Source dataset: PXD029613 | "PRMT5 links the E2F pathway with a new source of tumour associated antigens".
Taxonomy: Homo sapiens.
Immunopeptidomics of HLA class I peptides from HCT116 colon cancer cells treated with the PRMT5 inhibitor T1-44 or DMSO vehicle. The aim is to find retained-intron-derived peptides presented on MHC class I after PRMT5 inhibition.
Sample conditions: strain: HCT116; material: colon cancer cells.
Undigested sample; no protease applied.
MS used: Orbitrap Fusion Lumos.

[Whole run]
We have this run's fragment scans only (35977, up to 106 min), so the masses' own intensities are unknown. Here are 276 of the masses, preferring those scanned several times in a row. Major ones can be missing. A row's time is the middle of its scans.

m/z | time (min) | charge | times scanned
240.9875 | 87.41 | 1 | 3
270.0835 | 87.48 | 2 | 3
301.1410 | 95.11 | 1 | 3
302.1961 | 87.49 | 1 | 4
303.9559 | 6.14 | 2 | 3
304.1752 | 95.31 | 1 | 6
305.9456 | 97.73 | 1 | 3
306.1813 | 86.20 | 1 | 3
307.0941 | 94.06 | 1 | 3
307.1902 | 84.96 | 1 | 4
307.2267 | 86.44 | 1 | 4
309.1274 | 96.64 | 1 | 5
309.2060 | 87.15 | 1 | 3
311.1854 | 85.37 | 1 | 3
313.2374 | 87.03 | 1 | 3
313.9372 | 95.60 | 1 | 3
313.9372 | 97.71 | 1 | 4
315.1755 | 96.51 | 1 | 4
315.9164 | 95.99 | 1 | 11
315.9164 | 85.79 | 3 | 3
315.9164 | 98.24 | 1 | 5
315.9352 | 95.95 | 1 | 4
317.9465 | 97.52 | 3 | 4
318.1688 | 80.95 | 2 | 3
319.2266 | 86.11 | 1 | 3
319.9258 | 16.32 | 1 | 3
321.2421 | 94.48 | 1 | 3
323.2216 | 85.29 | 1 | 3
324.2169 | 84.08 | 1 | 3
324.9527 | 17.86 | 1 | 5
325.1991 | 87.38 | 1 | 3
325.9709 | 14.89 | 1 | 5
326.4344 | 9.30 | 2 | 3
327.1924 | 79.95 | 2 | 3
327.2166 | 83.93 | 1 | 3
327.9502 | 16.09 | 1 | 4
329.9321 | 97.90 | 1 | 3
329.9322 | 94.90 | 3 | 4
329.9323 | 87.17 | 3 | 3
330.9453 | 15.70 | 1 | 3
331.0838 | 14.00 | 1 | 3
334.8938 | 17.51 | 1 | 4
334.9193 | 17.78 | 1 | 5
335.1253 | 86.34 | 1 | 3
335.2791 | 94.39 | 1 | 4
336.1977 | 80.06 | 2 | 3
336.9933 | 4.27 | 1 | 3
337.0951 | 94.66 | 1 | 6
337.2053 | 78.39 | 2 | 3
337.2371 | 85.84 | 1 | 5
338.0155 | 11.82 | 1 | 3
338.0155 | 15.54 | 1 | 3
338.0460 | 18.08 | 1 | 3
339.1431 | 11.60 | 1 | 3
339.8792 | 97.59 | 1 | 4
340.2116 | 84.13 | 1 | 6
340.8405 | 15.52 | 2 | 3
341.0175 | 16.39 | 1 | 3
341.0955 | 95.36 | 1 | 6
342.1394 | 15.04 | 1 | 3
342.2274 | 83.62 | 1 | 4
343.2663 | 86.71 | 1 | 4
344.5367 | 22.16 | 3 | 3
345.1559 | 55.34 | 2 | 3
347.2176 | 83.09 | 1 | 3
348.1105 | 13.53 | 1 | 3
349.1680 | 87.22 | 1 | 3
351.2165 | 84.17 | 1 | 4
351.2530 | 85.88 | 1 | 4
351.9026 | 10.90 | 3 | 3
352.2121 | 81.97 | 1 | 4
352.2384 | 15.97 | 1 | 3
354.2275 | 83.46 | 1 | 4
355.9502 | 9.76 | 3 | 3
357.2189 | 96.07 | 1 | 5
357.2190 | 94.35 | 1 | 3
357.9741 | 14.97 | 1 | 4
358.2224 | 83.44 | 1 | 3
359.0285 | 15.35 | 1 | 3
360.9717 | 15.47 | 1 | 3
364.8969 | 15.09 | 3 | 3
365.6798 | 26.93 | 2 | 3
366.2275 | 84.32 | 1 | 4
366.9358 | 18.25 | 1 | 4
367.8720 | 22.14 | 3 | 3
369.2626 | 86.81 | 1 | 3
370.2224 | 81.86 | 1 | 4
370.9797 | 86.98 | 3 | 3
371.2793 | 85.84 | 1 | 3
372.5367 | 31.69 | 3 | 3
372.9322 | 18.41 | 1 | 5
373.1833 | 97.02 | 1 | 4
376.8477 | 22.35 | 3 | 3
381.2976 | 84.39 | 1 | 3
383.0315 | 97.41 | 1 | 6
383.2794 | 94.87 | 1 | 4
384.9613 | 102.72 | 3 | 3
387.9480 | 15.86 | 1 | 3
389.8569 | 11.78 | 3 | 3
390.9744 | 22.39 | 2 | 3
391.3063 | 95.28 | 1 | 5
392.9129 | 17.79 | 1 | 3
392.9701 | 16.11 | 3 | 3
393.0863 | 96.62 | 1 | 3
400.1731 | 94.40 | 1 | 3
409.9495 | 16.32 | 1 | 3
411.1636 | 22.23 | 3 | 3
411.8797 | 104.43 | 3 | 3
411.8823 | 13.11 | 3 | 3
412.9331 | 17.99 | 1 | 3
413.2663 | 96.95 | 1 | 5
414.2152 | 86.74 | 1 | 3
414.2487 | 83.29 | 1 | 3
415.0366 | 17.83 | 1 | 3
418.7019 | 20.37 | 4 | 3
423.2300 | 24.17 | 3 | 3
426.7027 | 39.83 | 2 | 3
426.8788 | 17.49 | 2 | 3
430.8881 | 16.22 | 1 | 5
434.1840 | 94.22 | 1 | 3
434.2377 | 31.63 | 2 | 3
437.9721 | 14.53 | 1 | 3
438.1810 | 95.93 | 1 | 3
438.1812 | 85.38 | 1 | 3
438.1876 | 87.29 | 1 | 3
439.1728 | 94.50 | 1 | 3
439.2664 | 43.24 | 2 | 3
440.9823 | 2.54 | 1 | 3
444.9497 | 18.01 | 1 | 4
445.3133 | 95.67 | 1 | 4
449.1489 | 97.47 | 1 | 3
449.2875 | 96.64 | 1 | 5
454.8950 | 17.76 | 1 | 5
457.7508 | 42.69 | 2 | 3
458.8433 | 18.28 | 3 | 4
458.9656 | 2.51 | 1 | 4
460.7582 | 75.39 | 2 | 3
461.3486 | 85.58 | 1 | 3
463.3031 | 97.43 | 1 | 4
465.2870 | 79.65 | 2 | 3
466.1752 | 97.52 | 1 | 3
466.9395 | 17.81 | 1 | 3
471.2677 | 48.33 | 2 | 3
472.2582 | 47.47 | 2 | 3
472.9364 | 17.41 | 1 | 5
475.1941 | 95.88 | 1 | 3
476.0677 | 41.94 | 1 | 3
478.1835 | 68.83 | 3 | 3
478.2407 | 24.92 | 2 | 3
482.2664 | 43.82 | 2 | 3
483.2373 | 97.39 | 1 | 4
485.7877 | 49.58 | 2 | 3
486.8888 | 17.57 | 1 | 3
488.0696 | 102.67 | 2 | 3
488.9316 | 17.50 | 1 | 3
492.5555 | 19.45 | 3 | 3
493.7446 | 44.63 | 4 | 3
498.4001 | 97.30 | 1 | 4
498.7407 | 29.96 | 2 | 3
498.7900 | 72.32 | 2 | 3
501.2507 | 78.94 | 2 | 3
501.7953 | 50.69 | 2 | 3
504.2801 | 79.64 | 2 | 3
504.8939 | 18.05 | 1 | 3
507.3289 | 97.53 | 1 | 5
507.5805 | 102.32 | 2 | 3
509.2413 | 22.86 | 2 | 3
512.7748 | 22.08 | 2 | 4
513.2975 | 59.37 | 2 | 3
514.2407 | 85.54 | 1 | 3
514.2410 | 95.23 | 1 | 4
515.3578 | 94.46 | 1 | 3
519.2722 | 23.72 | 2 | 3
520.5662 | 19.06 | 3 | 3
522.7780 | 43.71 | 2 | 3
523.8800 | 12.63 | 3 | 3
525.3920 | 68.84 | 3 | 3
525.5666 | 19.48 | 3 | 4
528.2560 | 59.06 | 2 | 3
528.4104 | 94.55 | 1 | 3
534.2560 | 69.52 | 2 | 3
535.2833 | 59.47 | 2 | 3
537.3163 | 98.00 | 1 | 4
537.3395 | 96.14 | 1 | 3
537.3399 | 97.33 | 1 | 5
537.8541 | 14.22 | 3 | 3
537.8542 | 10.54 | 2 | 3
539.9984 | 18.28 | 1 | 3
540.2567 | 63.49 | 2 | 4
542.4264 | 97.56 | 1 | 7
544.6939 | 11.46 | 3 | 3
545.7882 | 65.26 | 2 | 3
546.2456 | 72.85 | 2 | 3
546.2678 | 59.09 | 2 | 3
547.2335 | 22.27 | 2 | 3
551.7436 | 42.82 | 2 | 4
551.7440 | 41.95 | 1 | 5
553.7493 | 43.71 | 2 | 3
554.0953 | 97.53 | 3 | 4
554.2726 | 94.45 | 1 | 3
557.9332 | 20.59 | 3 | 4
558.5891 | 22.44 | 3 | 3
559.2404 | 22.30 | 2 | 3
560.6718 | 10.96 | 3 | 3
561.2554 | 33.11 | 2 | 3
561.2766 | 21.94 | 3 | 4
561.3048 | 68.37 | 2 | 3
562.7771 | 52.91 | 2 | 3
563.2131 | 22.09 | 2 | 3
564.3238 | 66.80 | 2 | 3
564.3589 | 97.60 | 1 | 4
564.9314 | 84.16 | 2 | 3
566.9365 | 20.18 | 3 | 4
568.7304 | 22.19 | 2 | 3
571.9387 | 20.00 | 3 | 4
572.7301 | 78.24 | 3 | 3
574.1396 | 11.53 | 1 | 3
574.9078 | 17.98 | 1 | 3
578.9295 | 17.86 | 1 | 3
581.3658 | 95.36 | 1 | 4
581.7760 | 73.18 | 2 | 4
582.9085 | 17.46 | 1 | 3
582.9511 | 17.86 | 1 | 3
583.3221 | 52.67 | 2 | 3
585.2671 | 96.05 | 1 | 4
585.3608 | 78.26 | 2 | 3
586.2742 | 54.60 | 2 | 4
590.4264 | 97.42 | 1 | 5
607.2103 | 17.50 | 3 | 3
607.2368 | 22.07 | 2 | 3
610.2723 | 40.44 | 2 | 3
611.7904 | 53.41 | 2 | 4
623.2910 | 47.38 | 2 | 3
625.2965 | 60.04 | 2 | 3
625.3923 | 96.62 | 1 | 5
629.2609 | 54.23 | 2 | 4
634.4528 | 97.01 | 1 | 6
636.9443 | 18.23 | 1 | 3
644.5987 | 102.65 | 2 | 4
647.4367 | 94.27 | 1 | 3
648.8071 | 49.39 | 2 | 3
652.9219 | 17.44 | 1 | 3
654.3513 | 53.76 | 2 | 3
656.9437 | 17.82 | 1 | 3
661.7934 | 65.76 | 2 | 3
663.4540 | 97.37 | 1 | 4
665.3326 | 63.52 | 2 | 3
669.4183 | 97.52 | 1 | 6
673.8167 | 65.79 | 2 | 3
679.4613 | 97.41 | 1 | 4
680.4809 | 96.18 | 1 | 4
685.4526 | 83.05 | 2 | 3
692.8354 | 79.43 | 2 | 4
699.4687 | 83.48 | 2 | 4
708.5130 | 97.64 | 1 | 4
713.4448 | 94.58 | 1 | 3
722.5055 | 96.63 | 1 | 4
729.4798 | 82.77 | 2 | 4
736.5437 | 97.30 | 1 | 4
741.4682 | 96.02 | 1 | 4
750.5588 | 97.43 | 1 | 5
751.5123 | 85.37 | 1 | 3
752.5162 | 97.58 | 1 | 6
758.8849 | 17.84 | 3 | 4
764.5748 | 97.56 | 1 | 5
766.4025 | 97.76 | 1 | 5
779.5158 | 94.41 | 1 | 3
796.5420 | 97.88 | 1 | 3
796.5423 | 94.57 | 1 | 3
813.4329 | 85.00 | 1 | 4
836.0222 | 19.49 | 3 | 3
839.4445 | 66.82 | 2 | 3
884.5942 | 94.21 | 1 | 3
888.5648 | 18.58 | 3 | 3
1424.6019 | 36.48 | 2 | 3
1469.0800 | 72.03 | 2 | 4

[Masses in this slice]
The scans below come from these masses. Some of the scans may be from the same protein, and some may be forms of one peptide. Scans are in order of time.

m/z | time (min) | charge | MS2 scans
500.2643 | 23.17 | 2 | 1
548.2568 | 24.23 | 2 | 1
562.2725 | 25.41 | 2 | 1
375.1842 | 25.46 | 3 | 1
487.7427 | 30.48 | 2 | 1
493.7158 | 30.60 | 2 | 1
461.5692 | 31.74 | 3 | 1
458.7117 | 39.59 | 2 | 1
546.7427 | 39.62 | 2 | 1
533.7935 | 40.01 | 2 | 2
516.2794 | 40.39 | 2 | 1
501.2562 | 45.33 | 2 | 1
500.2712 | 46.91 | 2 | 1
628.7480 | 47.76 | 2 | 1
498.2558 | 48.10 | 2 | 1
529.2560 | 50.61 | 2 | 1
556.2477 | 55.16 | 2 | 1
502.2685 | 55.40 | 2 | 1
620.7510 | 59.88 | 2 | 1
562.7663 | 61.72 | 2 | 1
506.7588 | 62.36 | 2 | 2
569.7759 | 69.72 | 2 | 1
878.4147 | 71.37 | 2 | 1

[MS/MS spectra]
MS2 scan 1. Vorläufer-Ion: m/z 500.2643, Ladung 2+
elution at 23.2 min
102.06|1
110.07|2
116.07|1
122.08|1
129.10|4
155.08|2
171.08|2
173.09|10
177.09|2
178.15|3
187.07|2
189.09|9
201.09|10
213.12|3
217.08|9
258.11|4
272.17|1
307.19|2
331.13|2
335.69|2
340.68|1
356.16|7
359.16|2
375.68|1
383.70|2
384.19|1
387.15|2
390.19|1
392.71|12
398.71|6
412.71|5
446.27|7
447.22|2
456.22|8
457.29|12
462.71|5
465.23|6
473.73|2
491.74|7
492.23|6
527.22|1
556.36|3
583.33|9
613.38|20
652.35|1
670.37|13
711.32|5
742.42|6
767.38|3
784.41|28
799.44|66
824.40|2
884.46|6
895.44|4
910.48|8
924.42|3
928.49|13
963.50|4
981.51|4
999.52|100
Assignments:
- 116.07: y1
- 272.17: y2
- 457.29: y4
- 556.36: y5
- 613.38: y6
- 307.19: y6++
- 742.42: y7
- 799.44: y8
- 928.49: y9
- 201.09: b2
- 258.11: b3
- 387.15: b4
- 884.46: b9
- 910.48: y9-H2O
- 173.09: a2
- 359.16: a4
- 999.52: precursor
- 102.06: immonium E
Hits:
1) AEGEGVGKRP (99%)
Source protein: HMG box transcription factor BBX (BBX, Q8WY36)

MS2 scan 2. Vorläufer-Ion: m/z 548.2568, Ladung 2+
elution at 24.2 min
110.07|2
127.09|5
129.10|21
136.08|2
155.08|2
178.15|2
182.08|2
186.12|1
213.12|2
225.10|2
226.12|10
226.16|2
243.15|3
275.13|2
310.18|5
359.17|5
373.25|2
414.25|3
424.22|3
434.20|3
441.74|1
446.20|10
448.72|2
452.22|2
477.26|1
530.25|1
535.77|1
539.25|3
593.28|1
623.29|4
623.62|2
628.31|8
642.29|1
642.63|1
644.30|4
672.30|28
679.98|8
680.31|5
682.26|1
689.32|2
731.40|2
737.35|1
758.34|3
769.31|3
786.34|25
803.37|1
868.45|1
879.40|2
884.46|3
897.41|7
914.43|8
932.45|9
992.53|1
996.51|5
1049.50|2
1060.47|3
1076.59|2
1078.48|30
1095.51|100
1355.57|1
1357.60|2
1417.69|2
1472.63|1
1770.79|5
Assignments:
- 182.08: y1
- 310.18: y2
- 424.22: y3
- 737.35: y6
- 359.17: b3
- 446.20: b4
- 672.30: b6
- 786.34: b7
- 914.43: b8
- 769.31: b7-NH3
- 897.41: b8-NH3
- 448.72: b8-H2O++
- 644.30: a6
- 758.34: a7
- 539.25: precursor-H2O++
- 1095.51: precursor
- 136.08: immonium Y
Hits:
1) RSDSPENKY (99%)
Source protein: WW domain-containing adapter protein with coiled-coil (WAC, Q9BTA9)

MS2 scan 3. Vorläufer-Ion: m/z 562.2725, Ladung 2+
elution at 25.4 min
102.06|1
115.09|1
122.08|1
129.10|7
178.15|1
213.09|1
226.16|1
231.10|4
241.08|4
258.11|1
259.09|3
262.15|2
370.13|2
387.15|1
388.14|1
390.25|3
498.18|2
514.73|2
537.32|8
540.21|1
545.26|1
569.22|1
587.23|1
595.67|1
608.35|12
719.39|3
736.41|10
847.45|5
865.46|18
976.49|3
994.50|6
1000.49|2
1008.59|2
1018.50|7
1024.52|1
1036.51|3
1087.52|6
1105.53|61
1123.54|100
Assignments:
- 262.15: y2
- 390.25: y3
- 537.32: y4
- 608.35: y5
- 736.41: y6
- 865.46: y7
- 994.50: y8
- 259.09: b2
- 388.14: b3
- 587.23: b5
- 1018.50: b8
- 719.39: y6-NH3
- 847.45: y7-H2O
- 976.49: y8-H2O
- 241.08: b2-H2O
- 370.13: b3-H2O
- 498.18: b4-H2O
- 569.22: b5-H2O
- 1000.49: b8-H2O
- 102.06: a1
- 231.10: a2
- 1123.54: precursor
- 387.15: int EEQ
Hits:
1) EEEQAFKRS (99%)
Source protein: Heterogeneous nuclear ribonucleoprotein K (HNRNPK, P61978)

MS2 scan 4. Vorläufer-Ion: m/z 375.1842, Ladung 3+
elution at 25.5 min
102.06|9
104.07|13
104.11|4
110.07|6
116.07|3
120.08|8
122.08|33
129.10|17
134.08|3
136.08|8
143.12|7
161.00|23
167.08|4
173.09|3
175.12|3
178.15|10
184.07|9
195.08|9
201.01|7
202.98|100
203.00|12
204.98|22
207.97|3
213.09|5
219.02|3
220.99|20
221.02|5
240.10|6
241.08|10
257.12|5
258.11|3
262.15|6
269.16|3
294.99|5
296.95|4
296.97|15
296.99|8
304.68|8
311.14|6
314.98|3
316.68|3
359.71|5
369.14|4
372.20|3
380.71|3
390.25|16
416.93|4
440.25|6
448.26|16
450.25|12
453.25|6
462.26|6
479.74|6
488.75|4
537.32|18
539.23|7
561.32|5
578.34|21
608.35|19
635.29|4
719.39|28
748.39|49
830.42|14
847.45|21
The same neutral mass as scan 3, in a different charge state and at about the same time. Shared peaks include that scan's y2, y3, y4 and y5.
Assignments:
- 262.15: y2
- 390.25: y3
- 537.32: y4
- 269.16: y4++
- 608.35: y5
- 304.68: y5++
- 719.39: y6-NH3
- 359.71: y6-H2O++
- 847.45: y7-H2O
- 488.75: y8-H2O++
- 241.08: b2-H2O
- 102.06: a1
- 120.08: immonium F
Hits:
1) EEEQAFKRS (99%)
Source protein: Heterogeneous nuclear ribonucleoprotein K (HNRNPK, P61978)

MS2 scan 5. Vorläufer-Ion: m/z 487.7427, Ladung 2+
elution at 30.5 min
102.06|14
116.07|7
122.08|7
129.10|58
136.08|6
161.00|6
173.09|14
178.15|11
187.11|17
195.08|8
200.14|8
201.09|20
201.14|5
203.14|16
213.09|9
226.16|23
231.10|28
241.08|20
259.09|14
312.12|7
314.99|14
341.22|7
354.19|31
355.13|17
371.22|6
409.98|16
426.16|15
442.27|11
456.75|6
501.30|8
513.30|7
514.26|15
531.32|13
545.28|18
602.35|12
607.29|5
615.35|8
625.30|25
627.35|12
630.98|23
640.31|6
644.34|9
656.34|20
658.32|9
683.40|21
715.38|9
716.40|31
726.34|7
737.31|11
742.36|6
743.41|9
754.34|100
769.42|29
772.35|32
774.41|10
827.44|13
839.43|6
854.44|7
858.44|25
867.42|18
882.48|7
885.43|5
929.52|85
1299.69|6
Assignments:
- 203.14: y2
- 531.32: y5
- 602.35: y6
- 716.40: y7
- 259.09: b2
- 772.35: b7
- 885.43: b8
- 513.30: y5-H2O
- 241.08: b2-H2O
- 355.13: b3-H2O
- 426.16: b4-H2O
- 625.30: b6-H2O
- 754.34: b7-H2O
- 867.42: b8-H2O
- 102.06: a1
- 231.10: a2
- 442.27: int KAEL
Hits:
1) EENAKAELA (99%)
Source protein: BBSome complex member BBS2 (BBS2, Q9BXC9)

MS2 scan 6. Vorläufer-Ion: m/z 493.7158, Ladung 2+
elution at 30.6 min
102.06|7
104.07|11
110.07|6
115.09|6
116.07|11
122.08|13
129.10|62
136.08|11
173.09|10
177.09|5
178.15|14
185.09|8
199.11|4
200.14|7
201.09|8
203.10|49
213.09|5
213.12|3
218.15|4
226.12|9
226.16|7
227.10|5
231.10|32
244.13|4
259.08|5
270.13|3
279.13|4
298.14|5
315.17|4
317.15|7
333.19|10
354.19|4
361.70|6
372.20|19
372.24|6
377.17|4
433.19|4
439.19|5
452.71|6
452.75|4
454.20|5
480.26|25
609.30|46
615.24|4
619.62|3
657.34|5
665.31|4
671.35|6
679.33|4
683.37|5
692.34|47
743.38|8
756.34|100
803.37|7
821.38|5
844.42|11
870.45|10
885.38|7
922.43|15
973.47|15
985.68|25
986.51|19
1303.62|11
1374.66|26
Assignments:
- 177.09: y2
- 333.19: y3
- 480.26: y4
- 609.30: y5
- 756.34: y6
- 885.38: y7
- 231.10: b2
- 692.34: y6-CH4SO
- 821.38: y7-CH4SO
- 213.09: b2-H2O
- 203.10: a2
- 102.06: immonium E
Hits:
1) TEM[Oxidation]EFRSA (99%)
Source protein: Chromosome-associated kinesin KIF4A (KIF4A, O95239)

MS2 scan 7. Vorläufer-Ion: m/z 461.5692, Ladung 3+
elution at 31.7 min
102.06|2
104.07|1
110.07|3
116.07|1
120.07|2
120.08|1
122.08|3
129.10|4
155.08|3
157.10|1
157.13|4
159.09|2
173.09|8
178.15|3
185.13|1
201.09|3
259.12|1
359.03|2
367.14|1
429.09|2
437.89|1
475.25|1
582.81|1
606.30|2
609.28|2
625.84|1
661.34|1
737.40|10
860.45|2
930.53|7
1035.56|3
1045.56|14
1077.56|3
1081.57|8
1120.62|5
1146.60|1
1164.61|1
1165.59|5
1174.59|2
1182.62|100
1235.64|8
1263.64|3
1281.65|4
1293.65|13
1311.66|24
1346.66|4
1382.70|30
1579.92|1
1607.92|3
Assignments:
- 120.07: y1
- 661.34: y5
- 930.53: y7
- 1045.56: y8
- 1182.62: y9
- 1311.66: y10
- 437.89: y10+++
- 201.09: b2
- 609.28: b5
- 475.25: b8++
- 1077.56: b9
- 1263.64: b10
- 102.06: y1-H2O
- 1164.61: y9-H2O
- 1165.59: y9-NH3
- 582.81: y9-H2O++
- 1293.65: y10-H2O
- 173.09: a2
- 1235.64: a10
- 1382.70: precursor
- 157.13: int IA-CO
- 185.13: int IA
- 110.07: immonium H
- 159.09: immonium W
Hits:
1) AEHDRIARQWT (99%)
Source protein: Ubiquitin-conjugating enzyme E2 E3 (UBE2E3, Q969T4)

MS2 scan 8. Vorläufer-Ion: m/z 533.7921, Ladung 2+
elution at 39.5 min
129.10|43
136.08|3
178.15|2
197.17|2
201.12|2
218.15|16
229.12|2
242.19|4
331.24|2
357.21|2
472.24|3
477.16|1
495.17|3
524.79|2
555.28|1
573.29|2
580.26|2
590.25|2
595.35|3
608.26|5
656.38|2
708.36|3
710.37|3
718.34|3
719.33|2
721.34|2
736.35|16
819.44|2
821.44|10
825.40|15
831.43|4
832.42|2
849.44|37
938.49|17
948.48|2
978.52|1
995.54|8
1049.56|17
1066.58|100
Assignments:
- 218.15: y2
- 331.24: y3
- 595.35: y5
- 710.37: y6
- 825.40: y7
- 938.49: y8
- 242.19: b2
- 357.21: b3
- 472.24: b4
- 573.29: b5
- 736.35: b6
- 849.44: b7
- 201.12: y2-NH3
- 555.28: b5-H2O
- 718.34: b6-H2O
- 719.33: b6-NH3
- 831.43: b7-H2O
- 832.42: b7-NH3
- 708.36: a6
- 821.44: a7
- 524.79: precursor-H2O++
- 1066.58: precursor
- 229.12: int LD
- 495.17: int DDTY
- 136.08: immonium Y
Hits:
1) KLDDTYIKA (99%)
Source protein: DnaJ homolog subfamily C member 7 (DNAJC7, Q99615)

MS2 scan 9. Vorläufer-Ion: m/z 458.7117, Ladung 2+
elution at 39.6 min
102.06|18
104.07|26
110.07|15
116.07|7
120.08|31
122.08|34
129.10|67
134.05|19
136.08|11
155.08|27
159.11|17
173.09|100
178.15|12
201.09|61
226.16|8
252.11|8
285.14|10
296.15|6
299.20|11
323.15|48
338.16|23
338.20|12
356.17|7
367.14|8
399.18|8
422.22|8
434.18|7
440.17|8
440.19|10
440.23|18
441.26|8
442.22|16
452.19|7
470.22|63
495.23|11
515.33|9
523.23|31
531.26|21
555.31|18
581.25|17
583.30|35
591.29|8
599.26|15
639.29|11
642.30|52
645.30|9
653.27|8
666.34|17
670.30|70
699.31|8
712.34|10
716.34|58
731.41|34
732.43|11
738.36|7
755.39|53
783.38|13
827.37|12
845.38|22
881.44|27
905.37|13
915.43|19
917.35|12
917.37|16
Assignments:
- 134.05: y1
- 531.26: y4
- 645.30: y5
- 716.34: y6
- 845.38: y7
- 201.09: b2
- 523.23: b5
- 670.30: b6
- 783.38: b7
- 699.31: y6-NH3
- 827.37: y7-H2O
- 653.27: b6-NH3
- 173.09: a2
- 495.23: a5
- 642.30: a6
- 755.39: a7
- 323.15: int ANH
- 399.18: int NHF
- 452.19: int EANH
- 470.22: int ANHF
- 102.06: immonium E
- 110.07: immonium H
- 120.08: immonium F
Hits:
1) AEANHFID (99%)
Source protein: UDP-N-acetylglucosamine--peptide N-acetylglucosaminyltransferase 110 kDa subunit (OGT, O15294)

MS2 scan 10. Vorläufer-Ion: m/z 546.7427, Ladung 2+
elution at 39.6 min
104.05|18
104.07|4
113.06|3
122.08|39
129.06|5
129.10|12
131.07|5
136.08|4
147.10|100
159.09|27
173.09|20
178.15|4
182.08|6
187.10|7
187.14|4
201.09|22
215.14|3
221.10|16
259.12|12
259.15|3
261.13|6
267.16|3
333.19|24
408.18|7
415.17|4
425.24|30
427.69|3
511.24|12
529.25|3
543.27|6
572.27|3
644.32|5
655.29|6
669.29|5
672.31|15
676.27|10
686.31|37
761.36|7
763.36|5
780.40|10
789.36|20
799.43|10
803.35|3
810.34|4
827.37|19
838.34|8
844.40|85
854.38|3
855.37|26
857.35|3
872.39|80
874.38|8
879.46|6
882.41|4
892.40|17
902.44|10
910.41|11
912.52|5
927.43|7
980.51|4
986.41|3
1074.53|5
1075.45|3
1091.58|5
Assignments:
- 221.10: y2
- 763.36: y6
- 892.40: y7
- 201.09: b2
- 572.27: b5
- 686.31: b6
- 872.39: b7
- 669.29: b6-NH3
- 854.38: b7-H2O
- 855.37: b7-NH3
- 427.69: b7-H2O++
- 986.41: b8-NH3
- 173.09: a2
- 844.40: a7
- 415.17: int NNW
- 543.27: int KNNW
- 104.05: immonium M
- 159.09: immonium W
Hits:
1) AEEKNNWMA (99%)
Source protein: Son of sevenless homolog 2 (SOS2, Q07890) (or a close relative)

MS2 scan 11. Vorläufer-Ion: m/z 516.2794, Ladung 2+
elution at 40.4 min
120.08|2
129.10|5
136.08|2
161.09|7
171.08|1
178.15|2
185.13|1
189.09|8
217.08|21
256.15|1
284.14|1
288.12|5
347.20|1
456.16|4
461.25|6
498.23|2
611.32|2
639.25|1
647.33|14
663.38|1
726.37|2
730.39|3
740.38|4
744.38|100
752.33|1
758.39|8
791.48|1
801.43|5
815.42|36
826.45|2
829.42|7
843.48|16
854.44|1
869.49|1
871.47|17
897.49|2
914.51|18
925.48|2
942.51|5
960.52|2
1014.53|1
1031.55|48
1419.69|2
Assignments:
- 161.09: y2
- 663.38: y6
- 791.48: y7
- 611.32: b5
- 758.39: b6
- 871.47: b7
- 942.51: b8
- 740.38: b6-H2O
- 854.44: b7-NH3
- 925.48: b8-NH3
- 730.39: a6
- 843.48: a7
- 914.51: a8
- 1031.55: precursor
- 120.08: immonium F
Hits:
1) [Gln->pyro-Glu]-QEKNKFIAA (90%)
Source protein: Receptor-type tyrosine-protein phosphatase alpha (PTPRA, P18433)

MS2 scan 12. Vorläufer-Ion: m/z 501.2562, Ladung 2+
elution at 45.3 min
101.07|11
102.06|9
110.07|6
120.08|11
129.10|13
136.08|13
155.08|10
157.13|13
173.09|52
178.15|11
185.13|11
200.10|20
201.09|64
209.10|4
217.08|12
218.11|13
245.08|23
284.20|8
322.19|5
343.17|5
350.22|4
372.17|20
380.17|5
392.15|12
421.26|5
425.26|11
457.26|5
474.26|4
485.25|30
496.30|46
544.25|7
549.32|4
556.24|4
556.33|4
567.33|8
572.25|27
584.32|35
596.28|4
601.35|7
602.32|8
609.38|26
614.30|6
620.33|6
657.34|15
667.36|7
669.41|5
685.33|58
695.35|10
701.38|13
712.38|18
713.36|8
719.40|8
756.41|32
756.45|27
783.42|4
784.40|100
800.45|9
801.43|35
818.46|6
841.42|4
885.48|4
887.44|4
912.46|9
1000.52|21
Assignments:
- 218.11: y2
- 567.33: y5
- 801.43: y7
- 201.09: b2
- 572.25: b5
- 685.33: b6
- 343.17: b6++
- 784.40: b7
- 912.46: b8
- 200.10: y2-H2O
- 173.09: a2
- 544.25: a5
- 657.34: a6
- 756.41: a7
- 322.19: int AHL
- 350.22: int HLV
- 372.17: int YAH
- 421.26: int AHLV
- 485.25: int YAHL
- 101.07: immonium Q
- 102.06: immonium E
- 110.07: immonium H
- 136.08: immonium Y
Hits:
1) AEYAHLVQA (99%)
Source protein: 3-hydroxyacyl-CoA dehydrogenase type-2 (HSD17B10, Q99714)

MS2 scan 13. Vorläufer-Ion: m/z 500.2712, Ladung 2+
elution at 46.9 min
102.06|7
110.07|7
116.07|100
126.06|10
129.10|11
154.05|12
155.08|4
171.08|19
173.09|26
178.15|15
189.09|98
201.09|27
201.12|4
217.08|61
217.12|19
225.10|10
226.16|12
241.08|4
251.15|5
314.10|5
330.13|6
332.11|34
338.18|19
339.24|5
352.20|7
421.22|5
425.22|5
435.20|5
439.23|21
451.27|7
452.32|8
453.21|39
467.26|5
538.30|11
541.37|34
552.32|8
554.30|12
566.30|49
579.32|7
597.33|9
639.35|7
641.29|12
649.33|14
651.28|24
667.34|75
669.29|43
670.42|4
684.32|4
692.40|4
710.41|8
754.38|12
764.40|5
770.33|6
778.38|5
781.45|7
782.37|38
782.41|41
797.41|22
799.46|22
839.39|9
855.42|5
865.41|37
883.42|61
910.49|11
Assignments:
- 541.37: y5
- 670.42: y6
- 799.46: y7
- 201.09: b2
- 330.13: b3
- 684.32: b6
- 797.41: b7
- 910.49: b8
- 781.45: y7-H2O
- 173.09: a2
- 102.06: immonium E
Hits:
1) AEEEPKLLA (90%)
Source protein: 1-phosphatidylinositol 4,5-bisphosphate phosphodiesterase beta-3 (PLCB3, Q01970)
Probable second peptide in the scan: SEDISHITP (2+, m/z 499.74): y1 116.07, b2 217.08, y2 217.12, b3 332.11, y4 467.26, y5 554.30, b6 669.29, b7 782.37, y7 782.41, b8 883.42

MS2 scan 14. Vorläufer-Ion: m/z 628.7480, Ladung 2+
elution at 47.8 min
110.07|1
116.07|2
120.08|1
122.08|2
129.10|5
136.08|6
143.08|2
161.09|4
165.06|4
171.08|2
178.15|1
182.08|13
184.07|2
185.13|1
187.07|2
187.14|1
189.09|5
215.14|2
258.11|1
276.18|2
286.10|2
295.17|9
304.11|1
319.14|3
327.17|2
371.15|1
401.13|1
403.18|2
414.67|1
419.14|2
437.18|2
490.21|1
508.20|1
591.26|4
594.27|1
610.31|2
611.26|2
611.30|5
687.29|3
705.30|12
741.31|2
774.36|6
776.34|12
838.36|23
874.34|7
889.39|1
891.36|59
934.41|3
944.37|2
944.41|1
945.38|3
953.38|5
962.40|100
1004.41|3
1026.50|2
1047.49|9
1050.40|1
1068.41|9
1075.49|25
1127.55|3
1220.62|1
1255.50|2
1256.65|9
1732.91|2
Assignments:
- 182.08: y1
- 319.14: y2
- 594.27: y4
- 741.31: y5
- 371.15: y5++
- 838.36: y6
- 953.38: y7
- 1068.41: y8
- 189.09: b2
- 304.11: b3
- 419.14: b4
- 774.36: y6-CH4SO
- 889.39: y7-CH4SO
- 1004.41: y8-CH4SO
- 1050.40: y8-H2O
- 171.08: b2-H2O
- 286.10: b3-H2O
- 401.13: b4-H2O
- 161.09: a2
- 110.07: immonium H
- 120.08: immonium F
- 136.08: immonium Y
Hits:
1) STDDPM[Oxidation]QFHY (99%)
Source protein: AMP deaminase 3 (AMPD3, Q01432)
Probable second peptide in the scan: RMDSTNADALY (2+, m/z 628.78): y2 295.17, b3 403.18, b4 490.21, b5 591.26, b6 705.30, b7 776.34, b8 891.36, b9 962.40, b10 1075.49

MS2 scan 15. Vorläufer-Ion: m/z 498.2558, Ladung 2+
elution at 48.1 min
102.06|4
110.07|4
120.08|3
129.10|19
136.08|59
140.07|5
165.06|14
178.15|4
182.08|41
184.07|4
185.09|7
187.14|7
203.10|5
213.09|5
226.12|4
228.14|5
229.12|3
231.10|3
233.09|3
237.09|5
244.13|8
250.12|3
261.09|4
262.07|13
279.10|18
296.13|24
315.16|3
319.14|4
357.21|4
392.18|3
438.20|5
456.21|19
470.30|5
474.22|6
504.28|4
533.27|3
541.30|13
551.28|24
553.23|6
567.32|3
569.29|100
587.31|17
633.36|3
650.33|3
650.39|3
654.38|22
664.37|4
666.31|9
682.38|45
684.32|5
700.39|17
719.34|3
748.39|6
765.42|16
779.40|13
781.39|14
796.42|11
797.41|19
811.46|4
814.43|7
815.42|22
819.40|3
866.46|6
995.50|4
Assignments:
- 182.08: y1
- 296.13: y2
- 650.39: y5
- 765.42: y6
- 866.46: y7
- 231.10: b2
- 474.22: b4
- 587.31: b5
- 700.39: b6
- 814.43: b7
- 279.10: y2-NH3
- 392.18: y3-NH3
- 504.28: y4-H2O
- 633.36: y5-NH3
- 748.39: y6-NH3
- 213.09: b2-H2O
- 456.21: b4-H2O
- 569.29: b5-H2O
- 682.38: b6-H2O
- 796.42: b7-H2O
- 797.41: b7-NH3
- 102.06: a1
- 203.10: a2
- 228.14: int IN
- 244.13: int DK
- 357.21: int DKI
- 470.30: int DKII
- 136.08: immonium Y
Hits:
1) ETDKIINY (99%)
Source protein: Nuclear receptor coactivator 5 (NCOA5, Q9HCD5)

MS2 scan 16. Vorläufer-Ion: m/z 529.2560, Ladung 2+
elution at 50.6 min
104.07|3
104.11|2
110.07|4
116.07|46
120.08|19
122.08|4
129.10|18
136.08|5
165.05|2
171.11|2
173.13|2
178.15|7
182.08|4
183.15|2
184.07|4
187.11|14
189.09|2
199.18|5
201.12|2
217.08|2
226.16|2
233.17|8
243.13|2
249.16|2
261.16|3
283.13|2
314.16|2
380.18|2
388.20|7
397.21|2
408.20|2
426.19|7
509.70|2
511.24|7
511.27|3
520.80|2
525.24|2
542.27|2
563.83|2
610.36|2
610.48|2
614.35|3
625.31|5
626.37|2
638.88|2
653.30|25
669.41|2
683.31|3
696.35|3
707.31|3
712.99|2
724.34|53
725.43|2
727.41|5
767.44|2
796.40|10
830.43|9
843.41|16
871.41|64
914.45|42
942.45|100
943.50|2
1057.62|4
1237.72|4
Assignments:
- 116.07: y1
- 187.11: y2
- 525.24: b4
- 653.30: b5
- 724.34: b6
- 871.41: b7
- 942.45: b8
- 707.31: b6-NH3
- 625.31: a5
- 696.35: a6
- 843.41: a7
- 914.45: a8
- 542.27: int EQRQ
- 120.08: immonium F
Hits:
1) [Gln->pyro-Glu]-QEQRQAFAP (99%)
Source protein: Protein regulator of cytokinesis 1 (PRC1, O43663)

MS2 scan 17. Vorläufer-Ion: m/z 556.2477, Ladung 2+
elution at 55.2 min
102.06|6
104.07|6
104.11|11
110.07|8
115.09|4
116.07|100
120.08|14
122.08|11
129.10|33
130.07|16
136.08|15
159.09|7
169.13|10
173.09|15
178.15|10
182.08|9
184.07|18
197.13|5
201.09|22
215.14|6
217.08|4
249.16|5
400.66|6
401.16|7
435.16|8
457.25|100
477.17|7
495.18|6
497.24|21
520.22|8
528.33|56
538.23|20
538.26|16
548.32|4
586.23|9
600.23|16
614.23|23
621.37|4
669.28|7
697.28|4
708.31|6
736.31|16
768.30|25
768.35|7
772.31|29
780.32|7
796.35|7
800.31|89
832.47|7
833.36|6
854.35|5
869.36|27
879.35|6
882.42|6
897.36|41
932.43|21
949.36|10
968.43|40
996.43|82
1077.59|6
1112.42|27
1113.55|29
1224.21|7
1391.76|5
Assignments:
- 116.07: y1
- 215.14: y2
- 201.09: b2
- 614.23: b5
- 800.31: b6
- 400.66: b6++
- 897.36: b7
- 996.43: b8
- 197.13: y2-H2O
- 736.31: b6-CH4SO
- 833.36: b7-CH4SO
- 879.35: b7-H2O
- 932.43: b8-CH4SO
- 173.09: a2
- 586.23: a5
- 772.31: a6
- 869.36: a7
- 968.43: a8
- 600.23: int EM[Oxidation]HW
- 102.06: immonium E
- 110.07: immonium H
- 159.09: immonium W
Hits:
1) AEEM[Oxidation]HWPVP (99%)
Source protein: SH3 domain-binding protein 2 (SH3BP2, P78314)

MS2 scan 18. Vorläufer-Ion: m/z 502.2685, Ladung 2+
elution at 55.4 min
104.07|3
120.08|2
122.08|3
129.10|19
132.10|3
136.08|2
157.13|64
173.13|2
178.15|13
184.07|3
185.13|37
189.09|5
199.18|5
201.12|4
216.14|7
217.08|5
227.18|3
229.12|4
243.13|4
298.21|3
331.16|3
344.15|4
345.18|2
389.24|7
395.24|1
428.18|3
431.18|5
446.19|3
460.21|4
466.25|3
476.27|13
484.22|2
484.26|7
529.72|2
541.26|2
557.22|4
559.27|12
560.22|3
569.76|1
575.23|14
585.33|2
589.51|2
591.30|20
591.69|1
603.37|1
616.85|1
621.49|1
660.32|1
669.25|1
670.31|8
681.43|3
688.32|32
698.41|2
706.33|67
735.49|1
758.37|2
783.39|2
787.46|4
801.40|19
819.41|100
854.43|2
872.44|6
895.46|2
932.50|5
Assignments:
- 132.10: y1
- 389.24: y3
- 476.27: y4
- 591.30: y5
- 706.33: y6
- 819.41: y7
- 932.50: y8
- 185.13: b2
- 298.21: b3
- 872.44: b8
- 243.13: y2-H2O
- 688.32: y6-H2O
- 801.40: y7-H2O
- 854.43: b8-H2O
- 157.13: a2
- 199.18: int LL-CO
- 201.12: int LD-CO
- 216.14: int SK
- 227.18: int LL
- 229.12: int LD
- 331.16: int DSK
- 344.15: int LDD
- 345.18: int SKE
- 431.18: int LDDS
- 446.19: int DDSK
- 460.21: int DSKE
Hits:
1) ALLDDSKEL (99%)
Source protein: Ubiquitin thioesterase OTUB1 (OTUB1, Q96FW1)

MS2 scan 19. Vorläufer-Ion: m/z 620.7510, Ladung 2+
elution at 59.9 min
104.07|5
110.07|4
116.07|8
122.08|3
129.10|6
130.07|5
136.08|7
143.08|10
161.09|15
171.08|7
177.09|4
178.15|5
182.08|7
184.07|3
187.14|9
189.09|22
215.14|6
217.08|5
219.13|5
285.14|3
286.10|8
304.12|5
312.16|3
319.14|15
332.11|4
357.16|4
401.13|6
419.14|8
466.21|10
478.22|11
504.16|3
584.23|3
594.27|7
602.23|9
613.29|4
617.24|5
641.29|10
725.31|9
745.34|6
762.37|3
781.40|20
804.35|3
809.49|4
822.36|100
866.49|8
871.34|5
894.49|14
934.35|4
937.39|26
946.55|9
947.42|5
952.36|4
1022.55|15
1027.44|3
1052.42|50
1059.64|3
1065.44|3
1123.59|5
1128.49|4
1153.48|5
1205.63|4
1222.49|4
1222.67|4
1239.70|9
Compared with scan 14, this peptide measures about 15.99 Da lighter. Recurring here: that scan's b2, b3, b4, y1, y2 and y4. Moved by the same mass: scan 14's y5 to 725.31, y6 to 822.36, y7 to 937.39, y8 to 1052.42.
Assignments:
- 182.08: y1
- 319.14: y2
- 466.21: y3
- 594.27: y4
- 725.31: y5
- 822.36: y6
- 937.39: y7
- 1052.42: y8
- 189.09: b2
- 304.12: b3
- 419.14: b4
- 171.08: b2-H2O
- 286.10: b3-H2O
- 401.13: b4-H2O
- 161.09: a2
- 217.08: int TD
- 285.14: int FH
- 332.11: int TDD
- 357.16: int PMQ
- 641.29: int PMQFH
- 110.07: immonium H
- 136.08: immonium Y
Hits:
1) STDDPMQFHY (99%)
Source protein: AMP deaminase 3 (AMPD3, Q01432)

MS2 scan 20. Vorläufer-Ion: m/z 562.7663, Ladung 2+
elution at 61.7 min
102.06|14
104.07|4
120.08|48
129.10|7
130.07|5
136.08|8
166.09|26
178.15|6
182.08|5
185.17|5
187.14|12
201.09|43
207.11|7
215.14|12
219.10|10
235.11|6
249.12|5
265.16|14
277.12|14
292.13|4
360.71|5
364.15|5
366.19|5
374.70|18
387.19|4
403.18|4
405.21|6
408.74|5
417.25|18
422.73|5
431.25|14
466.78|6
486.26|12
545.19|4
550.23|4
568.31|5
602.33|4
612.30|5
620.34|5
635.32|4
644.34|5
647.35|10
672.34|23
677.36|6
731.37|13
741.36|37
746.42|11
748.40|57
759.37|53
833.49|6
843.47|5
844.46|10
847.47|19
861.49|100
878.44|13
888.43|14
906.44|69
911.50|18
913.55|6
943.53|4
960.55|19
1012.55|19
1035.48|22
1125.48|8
Assignments:
- 219.10: y2
- 387.19: b3
- 486.26: b4
- 672.34: b5
- 759.37: b6
- 906.44: b7
- 1035.48: b8
- 201.09: y2-H2O
- 741.36: b6-H2O
- 888.43: b7-H2O
- 644.34: a5
- 731.37: a6
- 878.44: a7
- 364.15: int SFE
- 550.23: int WSFE
- 102.06: immonium E
- 120.08: immonium F
Hits:
1) KEEVWSFEA (99%)
Source protein: Angio-associated migratory cell protein (AAMP, Q13685)

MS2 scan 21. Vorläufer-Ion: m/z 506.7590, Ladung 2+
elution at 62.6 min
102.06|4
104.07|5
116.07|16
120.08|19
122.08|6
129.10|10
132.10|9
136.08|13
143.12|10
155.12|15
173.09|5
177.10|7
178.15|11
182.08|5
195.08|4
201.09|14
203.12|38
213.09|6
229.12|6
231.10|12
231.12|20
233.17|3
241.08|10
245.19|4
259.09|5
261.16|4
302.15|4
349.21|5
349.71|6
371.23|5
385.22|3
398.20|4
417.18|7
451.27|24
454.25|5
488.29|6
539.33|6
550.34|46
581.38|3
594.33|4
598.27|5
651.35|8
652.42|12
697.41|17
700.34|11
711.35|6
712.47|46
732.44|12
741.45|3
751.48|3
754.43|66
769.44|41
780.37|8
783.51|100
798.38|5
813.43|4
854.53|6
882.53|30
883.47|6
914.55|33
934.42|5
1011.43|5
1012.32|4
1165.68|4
Assignments:
- 182.08: y1
- 451.27: y3
- 550.34: y4
- 697.41: y5
- 349.21: y5++
- 754.43: y6
- 883.47: y7
- 259.09: b2
- 241.08: b2-H2O
- 700.34: b6-H2O
- 813.43: b7-H2O
- 102.06: a1
- 231.10: a2
- 120.08: immonium F
- 136.08: immonium Y
Hits:
1) EEGFVRLY (99%)
Source protein: Denticleless protein homolog (DTL, Q9NZJ0)
Probable second peptide in the scan: VMAPRTLLL (2+, m/z 507.31): y1 132.10, b2 231.12, y2 245.19, b3 302.15, y6 712.47, b7 769.44, y7 783.51, b8 882.53, y8 914.55

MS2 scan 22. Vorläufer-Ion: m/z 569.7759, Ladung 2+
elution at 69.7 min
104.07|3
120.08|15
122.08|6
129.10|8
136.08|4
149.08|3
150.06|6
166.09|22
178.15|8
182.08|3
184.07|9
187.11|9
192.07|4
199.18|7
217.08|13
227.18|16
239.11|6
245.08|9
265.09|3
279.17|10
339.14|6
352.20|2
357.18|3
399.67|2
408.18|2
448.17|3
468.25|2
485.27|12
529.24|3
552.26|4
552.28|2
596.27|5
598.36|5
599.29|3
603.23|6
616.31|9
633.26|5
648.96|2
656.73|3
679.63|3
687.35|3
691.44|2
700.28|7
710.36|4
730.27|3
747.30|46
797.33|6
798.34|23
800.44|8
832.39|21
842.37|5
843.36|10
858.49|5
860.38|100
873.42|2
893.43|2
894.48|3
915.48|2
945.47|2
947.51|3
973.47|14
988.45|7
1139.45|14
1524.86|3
Assignments:
- 166.09: y1
- 279.17: y2
- 894.48: y7
- 245.08: b2
- 633.26: b5
- 747.30: b6
- 860.38: b7
- 973.47: b8
- 730.27: b6-NH3
- 842.37: b7-H2O
- 843.36: b7-NH3
- 217.08: a2
- 832.39: a7
- 945.47: a8
- 199.18: int II-CO
- 227.18: int II
- 357.18: int ENI
- 485.27: int KENI
- 120.08: immonium F
Hits:
1) DEMKENIIF (99%)
Source protein: Protein mono-ADP-ribosyltransferase PARP9 (PARP9, Q8IXQ6)

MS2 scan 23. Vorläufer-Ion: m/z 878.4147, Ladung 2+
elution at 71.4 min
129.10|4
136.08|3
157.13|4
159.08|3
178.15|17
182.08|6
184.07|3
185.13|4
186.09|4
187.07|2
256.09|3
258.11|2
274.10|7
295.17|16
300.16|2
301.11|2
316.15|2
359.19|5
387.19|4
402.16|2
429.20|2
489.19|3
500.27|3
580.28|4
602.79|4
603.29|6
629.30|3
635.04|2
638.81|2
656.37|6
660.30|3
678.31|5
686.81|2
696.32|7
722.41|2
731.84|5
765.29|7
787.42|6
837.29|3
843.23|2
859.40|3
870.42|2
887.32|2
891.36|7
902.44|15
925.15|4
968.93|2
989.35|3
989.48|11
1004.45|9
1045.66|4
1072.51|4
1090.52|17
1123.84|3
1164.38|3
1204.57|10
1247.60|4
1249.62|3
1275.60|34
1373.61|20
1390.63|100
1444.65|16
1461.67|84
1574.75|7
Assignments:
- 182.08: y1
- 295.17: y2
- 159.08: b2
- 274.10: b3
- 387.19: b4
- 500.27: b5
- 656.37: b6
- 787.42: b7
- 902.44: b8
- 989.48: b9
- 1090.52: b10
- 1204.57: b11
- 602.79: b11++
- 1275.60: b12
- 1390.63: b13
- 1461.67: b14
- 1574.75: b15
- 256.09: b3-H2O
- 1072.51: b10-H2O
- 629.30: b12-H2O++
- 1373.61: b13-NH3
- 686.81: b13-H2O++
- 1444.65: b14-NH3
- 359.19: a4
- 1247.60: a12
- 157.13: int AL-CO
- 185.13: int AL
- 186.09: int NA
- 187.07: int AD
- 258.11: int ADA
- 300.16: int DAL
- 301.11: int NAD
- 316.15: int SDI
- 402.16: int TNAD
- 136.08: immonium Y
Hits:
1) ASDILRMDSTNADALY (99%)
Source protein: DnaJ homolog subfamily C member 7 (DNAJC7, Q99615)

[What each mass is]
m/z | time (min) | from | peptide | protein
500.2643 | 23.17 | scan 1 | AEGEGVGKRP | BBX
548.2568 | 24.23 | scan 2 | RSDSPENKY | WAC
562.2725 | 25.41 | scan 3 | EEEQAFKRS | HNRNPK
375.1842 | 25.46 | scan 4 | EEEQAFKRS | HNRNPK
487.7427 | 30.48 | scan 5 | EENAKAELA | BBS2
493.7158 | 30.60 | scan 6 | TEM[Oxidation]EFRSA | KIF4A
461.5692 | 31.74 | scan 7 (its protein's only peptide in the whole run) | AEHDRIARQWT | UBE2E3 (rests on one peptide)
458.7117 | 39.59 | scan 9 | AEANHFID | OGT
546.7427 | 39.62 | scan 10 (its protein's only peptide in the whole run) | AEEKNNWMA | SOS2 (or a close relative) (rests on one peptide)
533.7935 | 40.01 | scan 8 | KLDDTYIKA | DNAJC7
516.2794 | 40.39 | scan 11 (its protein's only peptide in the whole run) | [Gln->pyro-Glu]-QEKNKFIAA | PTPRA (rests on one peptide)
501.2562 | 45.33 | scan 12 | AEYAHLVQA | HSD17B10
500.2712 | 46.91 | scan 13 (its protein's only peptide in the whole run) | AEEEPKLLA | PLCB3 (rests on one peptide)
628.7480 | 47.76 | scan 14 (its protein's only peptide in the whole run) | STDDPM[Oxidation]QFHY | AMPD3 (rests on one peptide)
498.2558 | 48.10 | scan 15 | ETDKIINY | NCOA5
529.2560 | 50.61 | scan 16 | [Gln->pyro-Glu]-QEQRQAFAP | PRC1
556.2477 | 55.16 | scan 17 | AEEM[Oxidation]HWPVP | SH3BP2
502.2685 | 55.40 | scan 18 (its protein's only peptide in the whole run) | ALLDDSKEL | OTUB1 (rests on one peptide)
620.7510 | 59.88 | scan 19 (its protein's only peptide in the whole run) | STDDPMQFHY | AMPD3 (rests on one peptide)
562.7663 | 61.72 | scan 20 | KEEVWSFEA | AAMP
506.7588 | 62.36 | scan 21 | EEGFVRLY | DTL
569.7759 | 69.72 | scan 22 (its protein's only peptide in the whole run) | DEMKENIIF | PARP9 (rests on one peptide)
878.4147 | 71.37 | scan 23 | ASDILRMDSTNADALY | DNAJC7

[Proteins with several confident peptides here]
- Scans 8 and 23: 2 peptides of DnaJ homolog subfamily C member 7 (DNAJC7, Q99615). These scans cover residues 199-214 and 322-330 of its 494 residues.